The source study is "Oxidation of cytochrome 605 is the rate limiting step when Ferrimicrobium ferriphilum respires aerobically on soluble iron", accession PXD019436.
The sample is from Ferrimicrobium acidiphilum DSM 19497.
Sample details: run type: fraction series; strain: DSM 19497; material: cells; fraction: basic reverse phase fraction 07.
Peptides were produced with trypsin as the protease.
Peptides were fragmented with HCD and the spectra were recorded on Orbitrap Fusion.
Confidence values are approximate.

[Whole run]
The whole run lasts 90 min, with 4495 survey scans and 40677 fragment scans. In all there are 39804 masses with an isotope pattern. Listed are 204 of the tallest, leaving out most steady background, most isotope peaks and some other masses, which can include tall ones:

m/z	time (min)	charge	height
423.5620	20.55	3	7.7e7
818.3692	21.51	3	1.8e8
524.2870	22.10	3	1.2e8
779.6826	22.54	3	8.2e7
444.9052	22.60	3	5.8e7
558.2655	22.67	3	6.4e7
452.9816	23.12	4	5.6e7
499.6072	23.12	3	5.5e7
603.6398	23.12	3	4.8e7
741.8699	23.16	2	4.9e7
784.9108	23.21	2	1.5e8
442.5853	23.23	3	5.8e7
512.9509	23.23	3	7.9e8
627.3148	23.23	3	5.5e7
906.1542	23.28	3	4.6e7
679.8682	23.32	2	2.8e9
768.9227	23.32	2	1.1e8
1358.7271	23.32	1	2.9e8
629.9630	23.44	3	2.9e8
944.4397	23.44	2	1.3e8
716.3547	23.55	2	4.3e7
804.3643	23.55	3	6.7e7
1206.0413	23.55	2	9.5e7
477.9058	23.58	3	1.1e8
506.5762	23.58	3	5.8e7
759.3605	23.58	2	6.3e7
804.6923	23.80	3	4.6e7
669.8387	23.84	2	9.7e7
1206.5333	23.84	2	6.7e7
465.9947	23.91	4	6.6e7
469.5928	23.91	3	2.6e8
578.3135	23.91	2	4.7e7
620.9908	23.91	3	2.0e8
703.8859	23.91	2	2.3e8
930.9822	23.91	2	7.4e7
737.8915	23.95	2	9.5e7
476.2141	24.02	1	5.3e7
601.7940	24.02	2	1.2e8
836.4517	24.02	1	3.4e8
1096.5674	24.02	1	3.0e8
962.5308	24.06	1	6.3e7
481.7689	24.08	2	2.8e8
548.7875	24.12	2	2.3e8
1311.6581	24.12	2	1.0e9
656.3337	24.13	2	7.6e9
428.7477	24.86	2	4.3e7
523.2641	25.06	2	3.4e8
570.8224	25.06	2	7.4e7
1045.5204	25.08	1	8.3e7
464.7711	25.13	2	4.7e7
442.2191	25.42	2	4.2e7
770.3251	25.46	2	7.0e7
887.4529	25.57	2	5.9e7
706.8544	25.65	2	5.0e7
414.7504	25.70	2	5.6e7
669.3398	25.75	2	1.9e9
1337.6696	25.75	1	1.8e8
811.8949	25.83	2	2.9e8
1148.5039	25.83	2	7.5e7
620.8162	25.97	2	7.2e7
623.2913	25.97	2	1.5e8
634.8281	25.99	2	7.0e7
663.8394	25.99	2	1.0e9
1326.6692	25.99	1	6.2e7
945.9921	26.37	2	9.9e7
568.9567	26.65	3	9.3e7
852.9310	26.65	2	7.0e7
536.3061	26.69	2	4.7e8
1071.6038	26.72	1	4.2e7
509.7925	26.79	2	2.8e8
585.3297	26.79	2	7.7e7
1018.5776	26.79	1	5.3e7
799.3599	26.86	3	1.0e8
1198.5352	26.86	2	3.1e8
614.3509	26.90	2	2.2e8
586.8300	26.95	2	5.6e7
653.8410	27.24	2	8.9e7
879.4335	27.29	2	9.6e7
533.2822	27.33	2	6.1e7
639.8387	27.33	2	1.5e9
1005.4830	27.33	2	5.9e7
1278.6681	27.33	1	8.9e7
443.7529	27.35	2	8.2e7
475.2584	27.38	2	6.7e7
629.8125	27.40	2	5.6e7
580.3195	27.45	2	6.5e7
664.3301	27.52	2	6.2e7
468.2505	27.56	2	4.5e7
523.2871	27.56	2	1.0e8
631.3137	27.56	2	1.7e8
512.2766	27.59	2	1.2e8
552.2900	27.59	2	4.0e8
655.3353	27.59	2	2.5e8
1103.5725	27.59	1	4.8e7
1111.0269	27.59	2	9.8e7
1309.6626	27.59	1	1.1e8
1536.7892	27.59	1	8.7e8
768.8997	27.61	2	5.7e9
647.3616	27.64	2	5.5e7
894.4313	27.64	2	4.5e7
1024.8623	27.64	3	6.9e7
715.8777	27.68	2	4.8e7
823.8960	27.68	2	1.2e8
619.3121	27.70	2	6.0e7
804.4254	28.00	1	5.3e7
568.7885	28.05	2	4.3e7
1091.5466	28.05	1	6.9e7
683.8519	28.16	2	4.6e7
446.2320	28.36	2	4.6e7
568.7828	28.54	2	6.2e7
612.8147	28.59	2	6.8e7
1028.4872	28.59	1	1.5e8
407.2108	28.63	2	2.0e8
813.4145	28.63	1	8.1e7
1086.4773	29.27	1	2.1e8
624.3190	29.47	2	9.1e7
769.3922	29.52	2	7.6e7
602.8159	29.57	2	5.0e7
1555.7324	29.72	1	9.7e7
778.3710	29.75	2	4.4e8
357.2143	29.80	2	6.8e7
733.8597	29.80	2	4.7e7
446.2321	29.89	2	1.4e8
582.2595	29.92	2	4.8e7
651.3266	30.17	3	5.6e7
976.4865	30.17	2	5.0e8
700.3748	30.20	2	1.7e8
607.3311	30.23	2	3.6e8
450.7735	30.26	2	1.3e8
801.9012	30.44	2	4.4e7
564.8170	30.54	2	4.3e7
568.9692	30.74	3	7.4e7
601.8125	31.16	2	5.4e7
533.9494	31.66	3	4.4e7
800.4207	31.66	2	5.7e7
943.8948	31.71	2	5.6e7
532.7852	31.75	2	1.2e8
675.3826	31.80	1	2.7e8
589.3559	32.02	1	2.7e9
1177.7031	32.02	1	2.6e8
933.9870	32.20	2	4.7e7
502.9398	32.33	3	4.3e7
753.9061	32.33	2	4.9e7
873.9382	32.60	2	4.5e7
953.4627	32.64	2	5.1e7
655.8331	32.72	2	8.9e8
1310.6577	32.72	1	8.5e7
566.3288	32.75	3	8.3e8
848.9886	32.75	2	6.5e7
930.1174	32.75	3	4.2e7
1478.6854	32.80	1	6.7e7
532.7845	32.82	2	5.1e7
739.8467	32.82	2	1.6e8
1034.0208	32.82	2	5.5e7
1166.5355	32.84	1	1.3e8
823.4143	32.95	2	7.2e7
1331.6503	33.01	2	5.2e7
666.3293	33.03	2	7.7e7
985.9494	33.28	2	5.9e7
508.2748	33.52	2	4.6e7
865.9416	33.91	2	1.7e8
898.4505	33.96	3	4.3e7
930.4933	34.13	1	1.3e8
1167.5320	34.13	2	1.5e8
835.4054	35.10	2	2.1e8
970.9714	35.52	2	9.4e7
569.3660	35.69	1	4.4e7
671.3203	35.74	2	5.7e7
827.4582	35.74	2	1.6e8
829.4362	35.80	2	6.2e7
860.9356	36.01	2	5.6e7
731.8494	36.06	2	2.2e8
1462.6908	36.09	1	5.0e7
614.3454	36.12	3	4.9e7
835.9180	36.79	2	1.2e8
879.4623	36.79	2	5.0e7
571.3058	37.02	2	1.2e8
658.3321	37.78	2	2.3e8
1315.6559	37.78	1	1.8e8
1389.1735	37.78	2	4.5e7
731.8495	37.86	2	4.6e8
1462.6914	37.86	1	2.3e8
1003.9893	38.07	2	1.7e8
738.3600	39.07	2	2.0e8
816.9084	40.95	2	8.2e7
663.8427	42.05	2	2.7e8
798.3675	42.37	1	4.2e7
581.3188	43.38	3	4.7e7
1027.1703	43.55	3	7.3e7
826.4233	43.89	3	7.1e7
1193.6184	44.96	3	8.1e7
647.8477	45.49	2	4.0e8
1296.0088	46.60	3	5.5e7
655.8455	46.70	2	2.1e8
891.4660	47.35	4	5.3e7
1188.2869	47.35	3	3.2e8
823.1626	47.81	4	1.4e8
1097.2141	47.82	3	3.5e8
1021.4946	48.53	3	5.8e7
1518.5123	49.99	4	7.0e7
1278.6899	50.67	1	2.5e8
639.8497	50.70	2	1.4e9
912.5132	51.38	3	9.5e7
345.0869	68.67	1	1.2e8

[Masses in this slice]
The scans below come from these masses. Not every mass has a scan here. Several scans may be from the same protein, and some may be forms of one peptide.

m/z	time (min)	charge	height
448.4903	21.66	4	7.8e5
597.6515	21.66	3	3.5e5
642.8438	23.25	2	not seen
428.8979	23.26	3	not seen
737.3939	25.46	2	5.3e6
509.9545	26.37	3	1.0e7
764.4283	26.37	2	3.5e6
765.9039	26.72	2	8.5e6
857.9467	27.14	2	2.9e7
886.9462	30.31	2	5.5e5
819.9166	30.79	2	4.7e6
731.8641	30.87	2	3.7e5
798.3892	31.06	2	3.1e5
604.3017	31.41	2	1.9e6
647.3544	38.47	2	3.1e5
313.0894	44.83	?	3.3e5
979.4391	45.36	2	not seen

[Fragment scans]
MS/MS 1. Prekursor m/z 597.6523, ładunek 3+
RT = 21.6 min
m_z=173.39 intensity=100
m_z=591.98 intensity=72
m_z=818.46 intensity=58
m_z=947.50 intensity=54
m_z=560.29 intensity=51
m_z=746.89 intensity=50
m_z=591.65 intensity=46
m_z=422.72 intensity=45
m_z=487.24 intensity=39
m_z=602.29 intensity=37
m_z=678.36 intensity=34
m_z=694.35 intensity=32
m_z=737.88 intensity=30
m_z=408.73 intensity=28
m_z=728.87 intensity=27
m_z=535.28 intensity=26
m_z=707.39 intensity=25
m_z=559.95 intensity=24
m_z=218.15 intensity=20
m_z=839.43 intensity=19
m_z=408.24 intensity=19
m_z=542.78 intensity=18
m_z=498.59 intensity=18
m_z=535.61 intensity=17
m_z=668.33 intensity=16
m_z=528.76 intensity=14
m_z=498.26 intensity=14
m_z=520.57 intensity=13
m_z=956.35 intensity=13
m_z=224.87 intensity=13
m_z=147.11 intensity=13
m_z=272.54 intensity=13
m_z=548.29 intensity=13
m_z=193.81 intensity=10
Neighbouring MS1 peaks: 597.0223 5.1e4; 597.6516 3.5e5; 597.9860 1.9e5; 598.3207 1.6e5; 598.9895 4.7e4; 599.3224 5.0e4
Peak assignments:
mz,ion
591.98,parent-NH3^3
818.46,y8
947.50,y9
746.89,y14^2
591.65,parent-H2O^3
422.72,b8^2
487.24,b9^2
602.29,b11^2
678.36,y13^2
694.35,b13^2
737.88,b14^2
728.87,b14-H2O^2
707.39,b7
559.95,y16^3
218.15,y2
839.43,y16^2
542.78,y10^2
528.76,b10-H2O^2
498.26,y14^3
147.11,y1
Top hit: LGQHGTIHETEIASVAK [99%]
Protein: D-alanyl-D-alanine carboxypeptidase (FEAC_08450, A0A0D8FWD0)

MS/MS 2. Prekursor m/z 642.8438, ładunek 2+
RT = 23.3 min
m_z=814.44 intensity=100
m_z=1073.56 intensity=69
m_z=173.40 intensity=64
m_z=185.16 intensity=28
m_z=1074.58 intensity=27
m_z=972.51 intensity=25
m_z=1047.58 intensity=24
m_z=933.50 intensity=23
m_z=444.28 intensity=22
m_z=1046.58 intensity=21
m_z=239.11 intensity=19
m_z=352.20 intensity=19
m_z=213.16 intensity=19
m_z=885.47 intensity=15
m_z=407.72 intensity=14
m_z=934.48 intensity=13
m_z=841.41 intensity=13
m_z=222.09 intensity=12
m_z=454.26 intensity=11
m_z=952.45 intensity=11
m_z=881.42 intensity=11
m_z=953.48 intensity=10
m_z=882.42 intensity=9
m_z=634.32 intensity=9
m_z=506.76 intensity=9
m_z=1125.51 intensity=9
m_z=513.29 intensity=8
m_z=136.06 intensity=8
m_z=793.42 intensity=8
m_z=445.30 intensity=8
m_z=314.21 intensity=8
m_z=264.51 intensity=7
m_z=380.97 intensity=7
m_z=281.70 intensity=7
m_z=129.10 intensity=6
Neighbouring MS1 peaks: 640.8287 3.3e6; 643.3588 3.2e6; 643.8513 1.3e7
Peak assignments:
mz,ion
1047.58,y10 iso1
933.50,y9
444.28,y4
1046.58,y10
239.11,b2
352.20,b3
841.41,b8
634.32,parent-NH3^2
129.10,y1-H2O
Top hit: THLSISSDPSLK [90%]
Protein: Formate--tetrahydrofolate ligase (fhs, A0A0D8FUQ0)
Probably co-isolated: IVTSAPVQSVER (2+, m/z 643.36): b2 213.16, b3 314.21, y7 814.44, y9 972.51, y10 1073.56

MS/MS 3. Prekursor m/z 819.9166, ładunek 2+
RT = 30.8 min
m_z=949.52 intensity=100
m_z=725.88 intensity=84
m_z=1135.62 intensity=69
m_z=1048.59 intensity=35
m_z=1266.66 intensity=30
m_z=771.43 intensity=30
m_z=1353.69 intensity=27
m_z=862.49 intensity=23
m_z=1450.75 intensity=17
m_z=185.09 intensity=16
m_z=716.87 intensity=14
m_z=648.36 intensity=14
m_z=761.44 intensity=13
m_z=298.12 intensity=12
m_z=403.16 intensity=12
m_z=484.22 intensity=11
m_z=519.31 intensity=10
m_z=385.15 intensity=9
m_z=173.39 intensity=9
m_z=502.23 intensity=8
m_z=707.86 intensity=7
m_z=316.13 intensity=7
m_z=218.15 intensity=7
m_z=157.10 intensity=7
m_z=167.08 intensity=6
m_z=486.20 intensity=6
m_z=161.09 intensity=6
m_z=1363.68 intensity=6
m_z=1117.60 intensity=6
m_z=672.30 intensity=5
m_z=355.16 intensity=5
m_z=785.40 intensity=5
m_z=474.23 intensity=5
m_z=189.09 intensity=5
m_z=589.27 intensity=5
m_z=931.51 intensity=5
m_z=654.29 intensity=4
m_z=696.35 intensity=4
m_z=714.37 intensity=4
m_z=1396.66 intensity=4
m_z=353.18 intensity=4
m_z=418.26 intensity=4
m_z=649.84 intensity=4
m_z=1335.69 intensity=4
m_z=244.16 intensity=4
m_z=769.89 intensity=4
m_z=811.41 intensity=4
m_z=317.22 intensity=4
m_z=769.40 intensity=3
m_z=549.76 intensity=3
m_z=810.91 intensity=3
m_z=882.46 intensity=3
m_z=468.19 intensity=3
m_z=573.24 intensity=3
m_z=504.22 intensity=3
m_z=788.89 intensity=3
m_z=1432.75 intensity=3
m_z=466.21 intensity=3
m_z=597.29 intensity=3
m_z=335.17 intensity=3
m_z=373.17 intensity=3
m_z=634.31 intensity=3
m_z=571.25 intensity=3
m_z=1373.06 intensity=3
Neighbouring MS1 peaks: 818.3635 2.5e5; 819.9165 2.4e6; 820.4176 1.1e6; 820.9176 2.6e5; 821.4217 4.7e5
Peak assignments:
mz,ion
949.52,y9
725.88,y14^2
1135.62,y11
1048.59,y10
1266.66,y12
1353.69,y13
862.49,y8
1450.75,y14
185.09,int(SP)
716.87,y14-H2O^2
648.36,y6
761.44,y7
298.12,int(PSM-H2O)
403.16,int(SPSM)
519.31,y5
502.23,int(PSMSV)
316.13,int(PSM)
218.15,y2
157.10,int(SP-CO)
167.08,int(SP-H2O)
486.20,b5-H2O
161.09,a2
1117.60,y11-H2O
672.30,b7-H2O
355.16,b4-H2O
189.09,b2
931.51,y9-H2O
418.26,y4
1335.69,y13-H2O
769.89,y15^2 iso1
811.41,parent-H2O^2 iso1
317.22,y3
769.40,y15^2
810.91,parent-H2O^2
573.24,b6-H2O
504.22,b5
373.17,b4
Top hit: TSPSMSVSTIETTVAK [99%]
Protein: Uncharacterized protein (FEAC_16970, A0A0D8FWI0)

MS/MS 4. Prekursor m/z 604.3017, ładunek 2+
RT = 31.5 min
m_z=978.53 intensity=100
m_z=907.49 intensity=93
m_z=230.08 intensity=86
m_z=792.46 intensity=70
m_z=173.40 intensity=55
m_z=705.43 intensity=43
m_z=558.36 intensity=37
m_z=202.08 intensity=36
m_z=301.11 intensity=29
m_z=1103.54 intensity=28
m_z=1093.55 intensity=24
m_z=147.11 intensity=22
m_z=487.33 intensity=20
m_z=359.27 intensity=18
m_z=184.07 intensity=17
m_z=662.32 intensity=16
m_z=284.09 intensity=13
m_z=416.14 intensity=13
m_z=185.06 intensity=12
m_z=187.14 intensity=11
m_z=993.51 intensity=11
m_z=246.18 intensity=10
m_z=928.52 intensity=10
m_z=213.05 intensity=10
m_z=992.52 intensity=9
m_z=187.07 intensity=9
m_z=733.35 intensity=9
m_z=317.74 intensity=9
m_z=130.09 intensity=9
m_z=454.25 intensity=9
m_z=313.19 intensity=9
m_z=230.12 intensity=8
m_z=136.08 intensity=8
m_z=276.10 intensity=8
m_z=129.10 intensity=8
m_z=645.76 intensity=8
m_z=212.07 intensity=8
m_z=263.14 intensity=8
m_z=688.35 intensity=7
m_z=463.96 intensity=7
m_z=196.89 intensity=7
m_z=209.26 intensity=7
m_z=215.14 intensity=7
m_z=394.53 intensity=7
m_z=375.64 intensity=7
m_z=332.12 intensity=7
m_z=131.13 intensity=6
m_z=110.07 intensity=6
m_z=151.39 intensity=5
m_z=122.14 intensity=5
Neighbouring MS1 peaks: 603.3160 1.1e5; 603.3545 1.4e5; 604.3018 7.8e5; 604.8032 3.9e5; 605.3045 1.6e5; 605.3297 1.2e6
Peak assignments:
mz,ion
978.53,y9
907.49,y8
230.08,b2
792.46,y7
705.43,y6
558.36,y5
202.08,a2
301.11,b3
1093.55,y10
147.11,y1
487.33,y4
359.27,y3
284.09,b3-NH3
416.14,b4
246.18,y2
213.05,b2-NH3
187.07,int(DA)
130.09,y1-NH3
454.25,y8^2
313.19,int(AQL)
129.10,y1-H2O
212.07,b2-H2O
Top hit: NDADSFAQLVK [99%]
Protein: PspA-associated domain-containing protein (FEAC_03820, A0A0D8FYD5)

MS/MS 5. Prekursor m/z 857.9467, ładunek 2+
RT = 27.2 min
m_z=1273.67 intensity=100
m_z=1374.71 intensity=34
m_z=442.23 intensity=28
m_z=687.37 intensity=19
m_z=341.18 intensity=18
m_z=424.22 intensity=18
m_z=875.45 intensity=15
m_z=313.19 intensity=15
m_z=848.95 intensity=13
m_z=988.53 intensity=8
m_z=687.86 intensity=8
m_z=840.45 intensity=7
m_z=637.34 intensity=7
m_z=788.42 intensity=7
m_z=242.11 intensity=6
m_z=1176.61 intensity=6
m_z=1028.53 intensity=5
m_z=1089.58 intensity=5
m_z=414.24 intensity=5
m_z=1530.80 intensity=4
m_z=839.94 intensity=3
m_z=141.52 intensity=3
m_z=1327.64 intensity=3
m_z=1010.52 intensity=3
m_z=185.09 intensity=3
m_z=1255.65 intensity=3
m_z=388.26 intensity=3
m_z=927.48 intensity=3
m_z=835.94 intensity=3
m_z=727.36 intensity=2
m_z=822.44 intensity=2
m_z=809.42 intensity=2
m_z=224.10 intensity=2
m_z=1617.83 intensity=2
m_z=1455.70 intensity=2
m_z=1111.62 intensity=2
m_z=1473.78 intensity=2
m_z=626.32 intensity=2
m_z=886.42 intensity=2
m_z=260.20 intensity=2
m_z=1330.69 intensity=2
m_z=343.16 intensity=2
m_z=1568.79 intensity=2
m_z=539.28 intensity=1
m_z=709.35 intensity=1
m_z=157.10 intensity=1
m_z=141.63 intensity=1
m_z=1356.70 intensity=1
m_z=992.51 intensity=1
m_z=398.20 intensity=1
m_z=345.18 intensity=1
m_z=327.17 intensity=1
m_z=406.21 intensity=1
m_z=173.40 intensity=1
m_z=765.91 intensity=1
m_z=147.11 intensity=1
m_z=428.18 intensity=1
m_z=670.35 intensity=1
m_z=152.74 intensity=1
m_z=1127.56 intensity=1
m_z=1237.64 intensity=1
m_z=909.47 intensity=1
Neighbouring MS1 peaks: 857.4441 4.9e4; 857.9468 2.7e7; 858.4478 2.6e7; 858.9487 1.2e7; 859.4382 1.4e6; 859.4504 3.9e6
Peak assignments:
mz,ion
1273.67,y12
1374.71,y13
442.23,b5
687.37,y6
341.18,b4
424.22,b5-H2O
875.45,y8
313.19,a4
848.95,parent-H2O^2
988.53,y9
687.86,y13^2
840.45,b9
637.34,y12^2
788.42,y7
242.11,b3
1176.61,y11
1028.53,b11
1089.58,y10
414.24,a5
1530.80,y15
1327.64,b14
1010.52,b11-H2O
185.09,b2
1255.65,y12-H2O
388.26,y3
927.48,b10
727.36,b8
822.44,b9-H2O
809.42,y16^2
224.10,b3-H2O
1617.83,y16
1455.70,b15
1473.78,y14
626.32,b7
260.20,y2
1568.79,b16
539.28,b6
709.35,b8-H2O
157.10,a2
1356.70,y13-H2O
345.18,int(SGVT)
765.91,y15^2
147.11,y1
428.18,int(PSDQ)
670.35,y6-NH3
909.47,b10-H2O
Top hit: PSGVTPSTLSTPSDQLK [99%]
Protein: D-alanyl-D-alanine carboxypeptidase (FEAC_08450, A0A0D8FWD0)

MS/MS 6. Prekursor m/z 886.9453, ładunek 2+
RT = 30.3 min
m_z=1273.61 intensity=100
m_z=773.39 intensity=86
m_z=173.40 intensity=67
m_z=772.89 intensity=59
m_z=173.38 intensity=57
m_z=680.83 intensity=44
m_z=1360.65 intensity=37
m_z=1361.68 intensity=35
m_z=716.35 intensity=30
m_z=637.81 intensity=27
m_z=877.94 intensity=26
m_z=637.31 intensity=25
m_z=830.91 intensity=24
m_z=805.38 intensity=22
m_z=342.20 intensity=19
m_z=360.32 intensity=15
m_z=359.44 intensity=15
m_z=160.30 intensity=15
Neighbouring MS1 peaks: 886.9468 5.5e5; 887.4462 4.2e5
Peak assignments: -
Top hit: none found

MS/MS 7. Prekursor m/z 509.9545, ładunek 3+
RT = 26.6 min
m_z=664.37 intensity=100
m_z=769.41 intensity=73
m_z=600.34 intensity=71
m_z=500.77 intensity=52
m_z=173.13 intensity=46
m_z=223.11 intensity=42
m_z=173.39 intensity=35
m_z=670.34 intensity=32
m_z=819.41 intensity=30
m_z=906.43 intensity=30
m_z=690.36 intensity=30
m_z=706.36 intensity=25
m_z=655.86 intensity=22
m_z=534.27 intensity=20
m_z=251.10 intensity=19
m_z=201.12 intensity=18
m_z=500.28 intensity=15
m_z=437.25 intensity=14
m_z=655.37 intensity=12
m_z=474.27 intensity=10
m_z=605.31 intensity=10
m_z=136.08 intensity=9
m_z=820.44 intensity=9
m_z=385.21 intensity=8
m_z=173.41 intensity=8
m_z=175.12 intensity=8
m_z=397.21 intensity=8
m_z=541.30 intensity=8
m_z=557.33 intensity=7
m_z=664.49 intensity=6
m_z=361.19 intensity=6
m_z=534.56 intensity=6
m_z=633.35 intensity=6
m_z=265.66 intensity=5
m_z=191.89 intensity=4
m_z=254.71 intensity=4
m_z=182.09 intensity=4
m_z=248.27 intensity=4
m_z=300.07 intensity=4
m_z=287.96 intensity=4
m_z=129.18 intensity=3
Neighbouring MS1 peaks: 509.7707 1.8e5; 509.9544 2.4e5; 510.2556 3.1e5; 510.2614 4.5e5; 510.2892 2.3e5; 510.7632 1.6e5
Peak assignments:
mz,ion
664.37,y11^2
600.34,y10^2
173.13,a2
655.86,y11-NH3^2
201.12,b2
500.28,y8^2
655.37,y11-H2O^2
175.12,y1
Top hit: SLQSIPRQ(+0.98)ETVLR [65%]
Protein: D-alanyl-D-alanine carboxypeptidase (FEAC_08450, A0A0D8FWD0), if the peptide is right

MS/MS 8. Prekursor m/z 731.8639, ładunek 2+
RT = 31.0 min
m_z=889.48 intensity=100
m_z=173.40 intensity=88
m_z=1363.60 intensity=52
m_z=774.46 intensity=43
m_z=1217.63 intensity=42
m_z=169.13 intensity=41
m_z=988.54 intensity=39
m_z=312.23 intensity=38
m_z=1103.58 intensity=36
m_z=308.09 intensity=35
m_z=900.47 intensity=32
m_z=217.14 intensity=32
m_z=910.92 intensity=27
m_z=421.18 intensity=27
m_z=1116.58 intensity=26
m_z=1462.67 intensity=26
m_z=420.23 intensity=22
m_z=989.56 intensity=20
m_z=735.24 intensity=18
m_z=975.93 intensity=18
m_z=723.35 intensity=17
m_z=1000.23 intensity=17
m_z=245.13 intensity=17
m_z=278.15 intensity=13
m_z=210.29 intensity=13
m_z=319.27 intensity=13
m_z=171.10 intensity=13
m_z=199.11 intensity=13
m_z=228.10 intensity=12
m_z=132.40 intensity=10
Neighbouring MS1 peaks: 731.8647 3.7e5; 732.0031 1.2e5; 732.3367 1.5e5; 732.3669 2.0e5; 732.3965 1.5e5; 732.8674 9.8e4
Peak assignments:
mz,ion
889.48,y8
774.46,y7
1217.63,y11
1103.58,y10
420.23,y4
723.35,parent-NH3^2
278.15,y2
228.10,b3-H2O
Top hit: SSANDVDLQLAAMK [99%]
Protein: PspA-associated domain-containing protein (FEAC_03820, A0A0D8FYD5)

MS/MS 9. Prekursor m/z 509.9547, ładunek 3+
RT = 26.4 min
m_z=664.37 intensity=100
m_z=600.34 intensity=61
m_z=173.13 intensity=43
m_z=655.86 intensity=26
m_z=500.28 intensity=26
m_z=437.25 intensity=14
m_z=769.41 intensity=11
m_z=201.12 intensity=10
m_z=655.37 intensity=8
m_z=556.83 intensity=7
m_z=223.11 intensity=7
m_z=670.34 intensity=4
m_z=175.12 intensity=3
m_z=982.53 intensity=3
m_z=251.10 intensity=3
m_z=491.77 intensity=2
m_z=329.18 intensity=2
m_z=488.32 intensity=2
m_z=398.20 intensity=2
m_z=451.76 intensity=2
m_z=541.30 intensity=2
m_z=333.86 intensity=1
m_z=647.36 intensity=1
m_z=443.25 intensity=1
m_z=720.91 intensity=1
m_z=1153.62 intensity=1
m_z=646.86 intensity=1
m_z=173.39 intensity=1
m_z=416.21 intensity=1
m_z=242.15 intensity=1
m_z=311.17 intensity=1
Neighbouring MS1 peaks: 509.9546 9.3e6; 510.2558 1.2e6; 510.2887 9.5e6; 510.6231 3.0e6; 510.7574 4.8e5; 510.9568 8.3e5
Peak assignments:
mz,ion
664.37,y11^2
600.34,y10^2
173.13,a2
655.86,y11-NH3^2
500.28,y8^2
201.12,b2
655.37,y11-H2O^2
556.83,y9^2
175.12,y1
982.53,y8-NH3
491.77,y8-NH3^2
329.18,b3
488.32,y4
398.20,b4-H2O
451.76,y7^2
443.25,y11^3
720.91,y12^2
416.21,b4
242.15,int(LQ)
311.17,b3-H2O
Top hit: SLQSIPRQ(+0.98)ETVLR [95%]
Protein: D-alanyl-D-alanine carboxypeptidase (FEAC_08450, A0A0D8FWD0)

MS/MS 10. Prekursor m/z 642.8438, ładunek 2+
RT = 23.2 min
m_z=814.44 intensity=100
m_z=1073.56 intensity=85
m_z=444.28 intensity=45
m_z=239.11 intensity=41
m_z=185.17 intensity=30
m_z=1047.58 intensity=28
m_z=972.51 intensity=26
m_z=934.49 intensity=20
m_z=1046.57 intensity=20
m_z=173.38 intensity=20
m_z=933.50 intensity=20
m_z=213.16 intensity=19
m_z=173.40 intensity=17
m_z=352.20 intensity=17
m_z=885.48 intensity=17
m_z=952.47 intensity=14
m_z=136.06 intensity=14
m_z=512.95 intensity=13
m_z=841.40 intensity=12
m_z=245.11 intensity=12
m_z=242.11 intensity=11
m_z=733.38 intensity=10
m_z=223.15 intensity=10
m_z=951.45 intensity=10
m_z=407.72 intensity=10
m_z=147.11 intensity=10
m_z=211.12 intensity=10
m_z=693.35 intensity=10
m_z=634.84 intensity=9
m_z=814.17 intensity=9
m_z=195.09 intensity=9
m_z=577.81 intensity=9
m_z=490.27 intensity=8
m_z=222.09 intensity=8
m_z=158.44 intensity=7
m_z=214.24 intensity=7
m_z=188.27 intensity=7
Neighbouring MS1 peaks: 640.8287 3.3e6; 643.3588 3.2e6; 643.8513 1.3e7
The same precursor as scan 2 and at about the same time. Shared peaks include that scan's b2, b3, b8, y4, y9 and y10.
Peak assignments:
mz,ion
444.28,y4
239.11,b2
1046.57,y10
933.50,y9
352.20,b3
841.40,b8
733.38,y7
147.11,y1
211.12,a2
Top hit: THLSISSDPSLK [90%]
Protein: Formate--tetrahydrofolate ligase (fhs, A0A0D8FUQ0)
Probably co-isolated: IVTSAPVQSVER (2+, m/z 643.36): b2 213.16, y7 814.44, y8 885.48, y9 972.51, y10 1073.56

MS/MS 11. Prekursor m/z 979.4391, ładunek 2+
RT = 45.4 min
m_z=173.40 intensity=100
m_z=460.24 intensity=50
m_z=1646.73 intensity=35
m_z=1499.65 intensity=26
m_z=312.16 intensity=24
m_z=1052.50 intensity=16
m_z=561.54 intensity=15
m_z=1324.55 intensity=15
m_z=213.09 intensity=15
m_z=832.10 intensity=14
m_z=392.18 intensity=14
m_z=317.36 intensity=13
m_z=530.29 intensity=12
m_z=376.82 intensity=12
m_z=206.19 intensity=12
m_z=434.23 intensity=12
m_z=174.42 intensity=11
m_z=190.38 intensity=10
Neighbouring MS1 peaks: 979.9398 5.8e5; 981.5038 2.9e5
Peak assignments:
mz,ion
460.24,y4
1646.73,y14
1499.65,y13
312.16,b3
213.09,b2
392.18,int(YLD)
Top hit: DPVFDDAFAEYLDPTDK [90%]
Protein: Transglutaminase-like superfamily protein (FEAC_01610, A0A0D8FYK6)

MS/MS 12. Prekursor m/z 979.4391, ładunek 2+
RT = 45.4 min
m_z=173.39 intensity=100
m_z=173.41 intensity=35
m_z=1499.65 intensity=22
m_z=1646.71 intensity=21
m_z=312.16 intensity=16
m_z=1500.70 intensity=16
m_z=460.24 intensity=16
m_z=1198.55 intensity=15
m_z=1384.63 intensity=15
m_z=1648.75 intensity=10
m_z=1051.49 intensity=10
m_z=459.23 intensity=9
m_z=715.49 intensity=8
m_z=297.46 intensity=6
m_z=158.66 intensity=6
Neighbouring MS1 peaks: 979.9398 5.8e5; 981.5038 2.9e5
The same precursor as scan 11 and at about the same time. Shared peaks include that scan's b3, y4, y13 and y14.
Peak assignments:
mz,ion
1499.65,y13
1646.71,y14
312.16,b3
460.24,y4
1198.55,y10
1384.63,y12
1051.49,y9
459.23,b4
Top hit: DPVFDDAFAEYLDPTDK [90%]
Protein: Transglutaminase-like superfamily protein (FEAC_01610, A0A0D8FYK6)

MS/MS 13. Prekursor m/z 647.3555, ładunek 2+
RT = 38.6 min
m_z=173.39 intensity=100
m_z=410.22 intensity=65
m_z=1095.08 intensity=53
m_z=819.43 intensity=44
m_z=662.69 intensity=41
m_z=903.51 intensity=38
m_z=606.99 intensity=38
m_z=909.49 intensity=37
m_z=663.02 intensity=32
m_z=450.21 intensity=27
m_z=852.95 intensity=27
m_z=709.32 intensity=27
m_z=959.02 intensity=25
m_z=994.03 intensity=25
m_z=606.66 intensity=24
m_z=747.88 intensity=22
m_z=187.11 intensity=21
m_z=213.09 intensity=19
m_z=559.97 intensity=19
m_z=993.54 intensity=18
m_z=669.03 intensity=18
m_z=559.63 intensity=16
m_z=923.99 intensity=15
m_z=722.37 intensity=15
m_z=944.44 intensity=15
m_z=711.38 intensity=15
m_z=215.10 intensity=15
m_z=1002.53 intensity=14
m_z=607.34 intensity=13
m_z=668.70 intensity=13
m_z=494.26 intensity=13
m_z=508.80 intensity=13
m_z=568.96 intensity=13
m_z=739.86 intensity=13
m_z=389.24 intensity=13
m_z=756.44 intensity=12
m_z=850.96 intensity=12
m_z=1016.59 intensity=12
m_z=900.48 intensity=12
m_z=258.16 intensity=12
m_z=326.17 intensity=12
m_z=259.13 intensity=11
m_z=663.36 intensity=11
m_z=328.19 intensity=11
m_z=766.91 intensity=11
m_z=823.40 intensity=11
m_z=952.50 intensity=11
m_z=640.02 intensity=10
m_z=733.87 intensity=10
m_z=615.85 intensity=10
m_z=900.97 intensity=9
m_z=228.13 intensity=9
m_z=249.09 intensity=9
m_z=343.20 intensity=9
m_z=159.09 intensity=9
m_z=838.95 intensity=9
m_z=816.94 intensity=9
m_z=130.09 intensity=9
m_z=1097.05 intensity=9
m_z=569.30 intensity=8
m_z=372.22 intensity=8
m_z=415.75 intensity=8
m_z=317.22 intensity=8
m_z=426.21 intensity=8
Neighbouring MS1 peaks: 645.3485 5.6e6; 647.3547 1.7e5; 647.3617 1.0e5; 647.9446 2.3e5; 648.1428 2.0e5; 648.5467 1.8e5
Peak assignments: -
Top hit: none found

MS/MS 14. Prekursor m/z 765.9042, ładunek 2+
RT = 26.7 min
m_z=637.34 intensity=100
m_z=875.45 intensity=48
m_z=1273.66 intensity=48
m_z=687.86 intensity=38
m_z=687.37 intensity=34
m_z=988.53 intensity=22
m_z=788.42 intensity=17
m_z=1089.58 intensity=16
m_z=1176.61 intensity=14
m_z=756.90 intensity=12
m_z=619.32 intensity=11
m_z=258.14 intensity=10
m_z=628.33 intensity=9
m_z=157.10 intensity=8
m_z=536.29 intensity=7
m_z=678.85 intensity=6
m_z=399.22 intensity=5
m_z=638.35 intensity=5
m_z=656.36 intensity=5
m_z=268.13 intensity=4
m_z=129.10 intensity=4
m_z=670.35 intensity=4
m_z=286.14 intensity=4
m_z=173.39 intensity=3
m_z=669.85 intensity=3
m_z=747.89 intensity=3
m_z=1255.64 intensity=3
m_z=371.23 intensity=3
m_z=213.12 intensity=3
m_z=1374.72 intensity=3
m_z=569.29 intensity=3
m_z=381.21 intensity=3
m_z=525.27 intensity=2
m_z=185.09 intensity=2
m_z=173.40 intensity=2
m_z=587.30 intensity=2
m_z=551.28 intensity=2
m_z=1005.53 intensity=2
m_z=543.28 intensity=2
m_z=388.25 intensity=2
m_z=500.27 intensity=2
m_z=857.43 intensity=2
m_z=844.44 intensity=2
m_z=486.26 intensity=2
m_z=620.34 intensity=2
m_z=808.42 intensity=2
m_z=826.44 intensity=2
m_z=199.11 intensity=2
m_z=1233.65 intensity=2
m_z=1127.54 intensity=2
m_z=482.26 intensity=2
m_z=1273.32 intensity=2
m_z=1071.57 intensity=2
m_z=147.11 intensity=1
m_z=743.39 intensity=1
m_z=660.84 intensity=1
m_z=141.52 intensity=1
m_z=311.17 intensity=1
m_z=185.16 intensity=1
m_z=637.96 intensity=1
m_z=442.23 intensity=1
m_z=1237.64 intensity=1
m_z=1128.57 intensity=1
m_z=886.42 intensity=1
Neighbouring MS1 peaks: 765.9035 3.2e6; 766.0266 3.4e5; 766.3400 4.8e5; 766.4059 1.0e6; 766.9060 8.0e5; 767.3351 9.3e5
Against scan 5, the neutral mass is about 184.09 Da lighter. The peaks in common include that scan's y8, y9, y10, y11, y12, y12^2, y13 and y13^2. Shifted by that mass: scan 5's b4 to 157.10 (b2 here), b5 to 258.14 (b3 here), b7 to 442.23 (b5 here), b8 to 543.28 (b6 here), b9 to 656.36 (b7 here).
Peak assignments:
mz,ion
637.34,y12^2
875.45,y8
1273.66,y12
687.86,y13^2
687.37,y6
988.53,y9
788.42,y7
1089.58,y10
1176.61,y11
756.90,parent-H2O^2
258.14,b3
628.33,y12-H2O^2
157.10,b2
536.29,y10-H2O^2
678.85,y13-H2O^2
399.22,int(PSTL)
638.35,b7-H2O
656.36,b7
268.13,int(TPS-H2O)
129.10,a2
286.14,int(TPS)
1255.64,y12-H2O
371.23,y3-NH3
1374.72,y13
525.27,b6-H2O
185.09,int(PS)
587.30,int(PSTLST)
543.28,b6
388.25,y3
857.43,y8-H2O
844.44,b9
486.26,y4-NH3
826.44,b9-H2O
199.11,int(TP)
1071.57,y10-H2O
147.11,y1
743.39,b8
442.23,b5
Top hit: GVTPSTLSTPSDQLK [99%]
Protein: D-alanyl-D-alanine carboxypeptidase (FEAC_08450, A0A0D8FWD0)

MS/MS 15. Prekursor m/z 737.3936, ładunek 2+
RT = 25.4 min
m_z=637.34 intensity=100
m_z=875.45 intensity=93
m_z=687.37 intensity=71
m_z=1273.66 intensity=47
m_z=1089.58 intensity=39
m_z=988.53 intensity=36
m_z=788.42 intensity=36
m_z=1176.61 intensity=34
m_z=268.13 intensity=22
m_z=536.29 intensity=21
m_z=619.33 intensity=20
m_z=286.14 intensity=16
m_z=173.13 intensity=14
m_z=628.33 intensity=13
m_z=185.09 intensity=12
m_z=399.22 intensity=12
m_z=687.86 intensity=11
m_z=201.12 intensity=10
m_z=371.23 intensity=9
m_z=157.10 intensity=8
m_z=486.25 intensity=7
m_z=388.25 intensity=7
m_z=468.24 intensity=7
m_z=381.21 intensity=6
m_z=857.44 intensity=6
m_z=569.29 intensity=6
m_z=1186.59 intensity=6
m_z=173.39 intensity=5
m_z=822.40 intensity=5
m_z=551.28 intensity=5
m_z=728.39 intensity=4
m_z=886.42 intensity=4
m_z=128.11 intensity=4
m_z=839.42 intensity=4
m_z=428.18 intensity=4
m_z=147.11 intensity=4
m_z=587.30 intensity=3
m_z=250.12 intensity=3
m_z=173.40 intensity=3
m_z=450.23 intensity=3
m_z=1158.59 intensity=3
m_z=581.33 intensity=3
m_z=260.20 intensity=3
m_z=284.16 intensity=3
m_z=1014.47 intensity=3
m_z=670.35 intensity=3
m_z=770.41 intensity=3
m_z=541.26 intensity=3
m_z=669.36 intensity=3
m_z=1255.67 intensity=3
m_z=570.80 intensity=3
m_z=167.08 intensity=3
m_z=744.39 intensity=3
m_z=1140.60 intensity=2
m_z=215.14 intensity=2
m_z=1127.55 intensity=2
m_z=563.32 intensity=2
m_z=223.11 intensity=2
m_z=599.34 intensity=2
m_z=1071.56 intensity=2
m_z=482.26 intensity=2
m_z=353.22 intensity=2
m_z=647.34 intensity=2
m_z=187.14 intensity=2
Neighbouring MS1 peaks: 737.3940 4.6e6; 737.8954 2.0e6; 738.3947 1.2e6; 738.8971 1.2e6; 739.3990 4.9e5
Relative to scan 14, this peptide measures about 57.02 Da lighter. Shared peaks include scan 14's y7, y8, y9, y10, y11, y12, y12^2 and y13^2. Shifted by that mass: that scan's b3 to 201.12 (b2 here), b6 to 486.25 (b5 here), b7 to 599.34 (b6 here).
Peak assignments:
mz,ion
637.34,y12^2
875.45,y8
687.37,y6
1273.66,y12
1089.58,y10
988.53,y9
788.42,y7
1176.61,y11
268.13,int(TPS-H2O)
536.29,y10-H2O^2
286.14,int(TPS)
173.13,a2
628.33,y12-H2O^2
185.09,int(PS)
399.22,int(PSTL)
687.86,y13^2
201.12,b2
371.23,y3-NH3
157.10,int(PS-CO)
486.25,b5
388.25,y3
468.24,b5-H2O
857.44,y8-H2O
728.39,parent-H2O^2
428.18,int(PSDQ)
147.11,y1
587.30,int(PSTLST)
1158.59,y11-H2O
581.33,b6-H2O
260.20,y2
670.35,y6-NH3
770.41,y7-H2O
541.26,int(PSDQL)
669.36,y6-H2O
167.08,int(PS-H2O)
215.14,int(TL)
599.34,b6
1071.56,y10-H2O
187.14,int(TL-CO)
Top hit: VTPSTLSTPSDQLK [99%]
Protein: D-alanyl-D-alanine carboxypeptidase (FEAC_08450, A0A0D8FWD0)

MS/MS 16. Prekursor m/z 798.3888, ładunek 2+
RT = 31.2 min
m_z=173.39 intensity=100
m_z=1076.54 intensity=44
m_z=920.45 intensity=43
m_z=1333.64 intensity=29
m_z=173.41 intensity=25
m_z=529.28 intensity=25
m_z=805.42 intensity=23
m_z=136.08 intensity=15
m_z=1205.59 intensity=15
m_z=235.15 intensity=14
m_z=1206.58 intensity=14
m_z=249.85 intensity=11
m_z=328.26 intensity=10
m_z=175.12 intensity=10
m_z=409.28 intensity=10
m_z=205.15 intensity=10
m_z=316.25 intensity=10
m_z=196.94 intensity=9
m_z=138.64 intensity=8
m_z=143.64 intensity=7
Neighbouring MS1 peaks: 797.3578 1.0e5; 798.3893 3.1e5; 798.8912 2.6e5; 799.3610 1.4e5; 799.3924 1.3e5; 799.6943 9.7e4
Peak assignments:
mz,ion
1076.54,y10
920.45,y8
1333.64,y13
529.28,y5
805.42,y7
136.08,Imm-Y
1205.59,y11
235.15,a2
175.12,y1
Top hit: VYGAEGVDYLPAAN(+0.98)R [90%]
Protein: Formate--tetrahydrofolate ligase (fhs, A0A0D8FUQ0)

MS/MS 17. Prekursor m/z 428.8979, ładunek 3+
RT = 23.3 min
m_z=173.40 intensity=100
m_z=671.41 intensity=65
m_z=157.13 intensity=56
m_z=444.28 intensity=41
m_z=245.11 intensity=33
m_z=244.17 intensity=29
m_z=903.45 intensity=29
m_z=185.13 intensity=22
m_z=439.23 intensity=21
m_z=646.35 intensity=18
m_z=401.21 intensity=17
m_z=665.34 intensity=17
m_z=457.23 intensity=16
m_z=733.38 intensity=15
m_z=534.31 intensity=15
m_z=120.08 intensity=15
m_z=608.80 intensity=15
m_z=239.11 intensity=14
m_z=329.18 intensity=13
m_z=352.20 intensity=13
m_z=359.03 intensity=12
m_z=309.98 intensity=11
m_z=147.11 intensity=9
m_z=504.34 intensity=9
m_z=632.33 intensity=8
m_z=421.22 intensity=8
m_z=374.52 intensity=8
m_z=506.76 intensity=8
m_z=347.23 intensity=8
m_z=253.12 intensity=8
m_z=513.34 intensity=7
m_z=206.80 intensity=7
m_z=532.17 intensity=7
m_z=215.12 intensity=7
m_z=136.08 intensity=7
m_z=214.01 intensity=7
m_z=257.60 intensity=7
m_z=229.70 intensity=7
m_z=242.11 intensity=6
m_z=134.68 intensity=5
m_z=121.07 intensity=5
Same neutral mass as scan 2, at another charge and at about the same time. Recurring here: that scan's b2, b3 and y4.
Peak assignments:
mz,ion
444.28,y4
439.23,b4
646.35,y6
733.38,y7
534.31,b5-H2O
239.11,b2
352.20,b3
147.11,y1
421.22,b4-H2O
347.23,y3
Top hit: THLSISSDPSLK [99%]
Protein: Formate--tetrahydrofolate ligase (fhs, A0A0D8FUQ0)

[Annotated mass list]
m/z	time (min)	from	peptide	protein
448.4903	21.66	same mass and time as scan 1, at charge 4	LGQHGTIHETEIASVAK	D-alanyl-D-alanine carboxypeptidase (A0A0D8FWD0)
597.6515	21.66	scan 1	LGQHGTIHETEIASVAK	D-alanyl-D-alanine carboxypeptidase (A0A0D8FWD0)
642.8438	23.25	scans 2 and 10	THLSISSDPSLK	fhs
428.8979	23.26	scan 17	THLSISSDPSLK	fhs
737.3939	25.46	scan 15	VTPSTLSTPSDQLK	D-alanyl-D-alanine carboxypeptidase (A0A0D8FWD0)
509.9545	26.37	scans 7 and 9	SLQSIPRQ(+0.98)ETVLR	D-alanyl-D-alanine carboxypeptidase (A0A0D8FWD0)
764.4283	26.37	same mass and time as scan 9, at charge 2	SLQSIPRQ(+0.98)ETVLR	D-alanyl-D-alanine carboxypeptidase (A0A0D8FWD0)
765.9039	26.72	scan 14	GVTPSTLSTPSDQLK	D-alanyl-D-alanine carboxypeptidase (A0A0D8FWD0)
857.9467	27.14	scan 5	PSGVTPSTLSTPSDQLK	D-alanyl-D-alanine carboxypeptidase (A0A0D8FWD0)
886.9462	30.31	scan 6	unlabelled	-
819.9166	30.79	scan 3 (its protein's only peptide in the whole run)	TSPSMSVSTIETTVAK	Uncharacterized protein (A0A0D8FWI0) (rests on one peptide)
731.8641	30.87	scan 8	SSANDVDLQLAAMK	PspA-associated domain-containing protein (A0A0D8FYD5)
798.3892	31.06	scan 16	VYGAEGVDYLPAAN(+0.98)R	fhs
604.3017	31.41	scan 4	NDADSFAQLVK	PspA-associated domain-containing protein (A0A0D8FYD5)
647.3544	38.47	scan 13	unlabelled	-
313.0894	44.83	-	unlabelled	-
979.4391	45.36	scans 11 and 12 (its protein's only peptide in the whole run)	DPVFDDAFAEYLDPTDK	Transglutaminase-like superfamily protein (A0A0D8FYK6) (rests on one peptide)

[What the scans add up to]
- Scans 1, 5, 9, 14 and 15: 5 peptides of D-alanyl-D-alanine carboxypeptidase (FEAC_08450, A0A0D8FWD0). These scans cover residues 92-108, 212-228 and 322-334 of its 421 residues. Scan 7 may belong here too.
- Scans 2, 10, 16 and 17: 2 peptides of Formate--tetrahydrofolate ligase (fhs, A0A0D8FUQ0). These scans cover residues 462-476 and 496-507 of its 563 residues.
- Scans 4 and 8: 2 peptides of PspA-associated domain-containing protein (FEAC_03820, A0A0D8FYD5). These scans cover residues 216-229 and 306-316 of its 377 residues.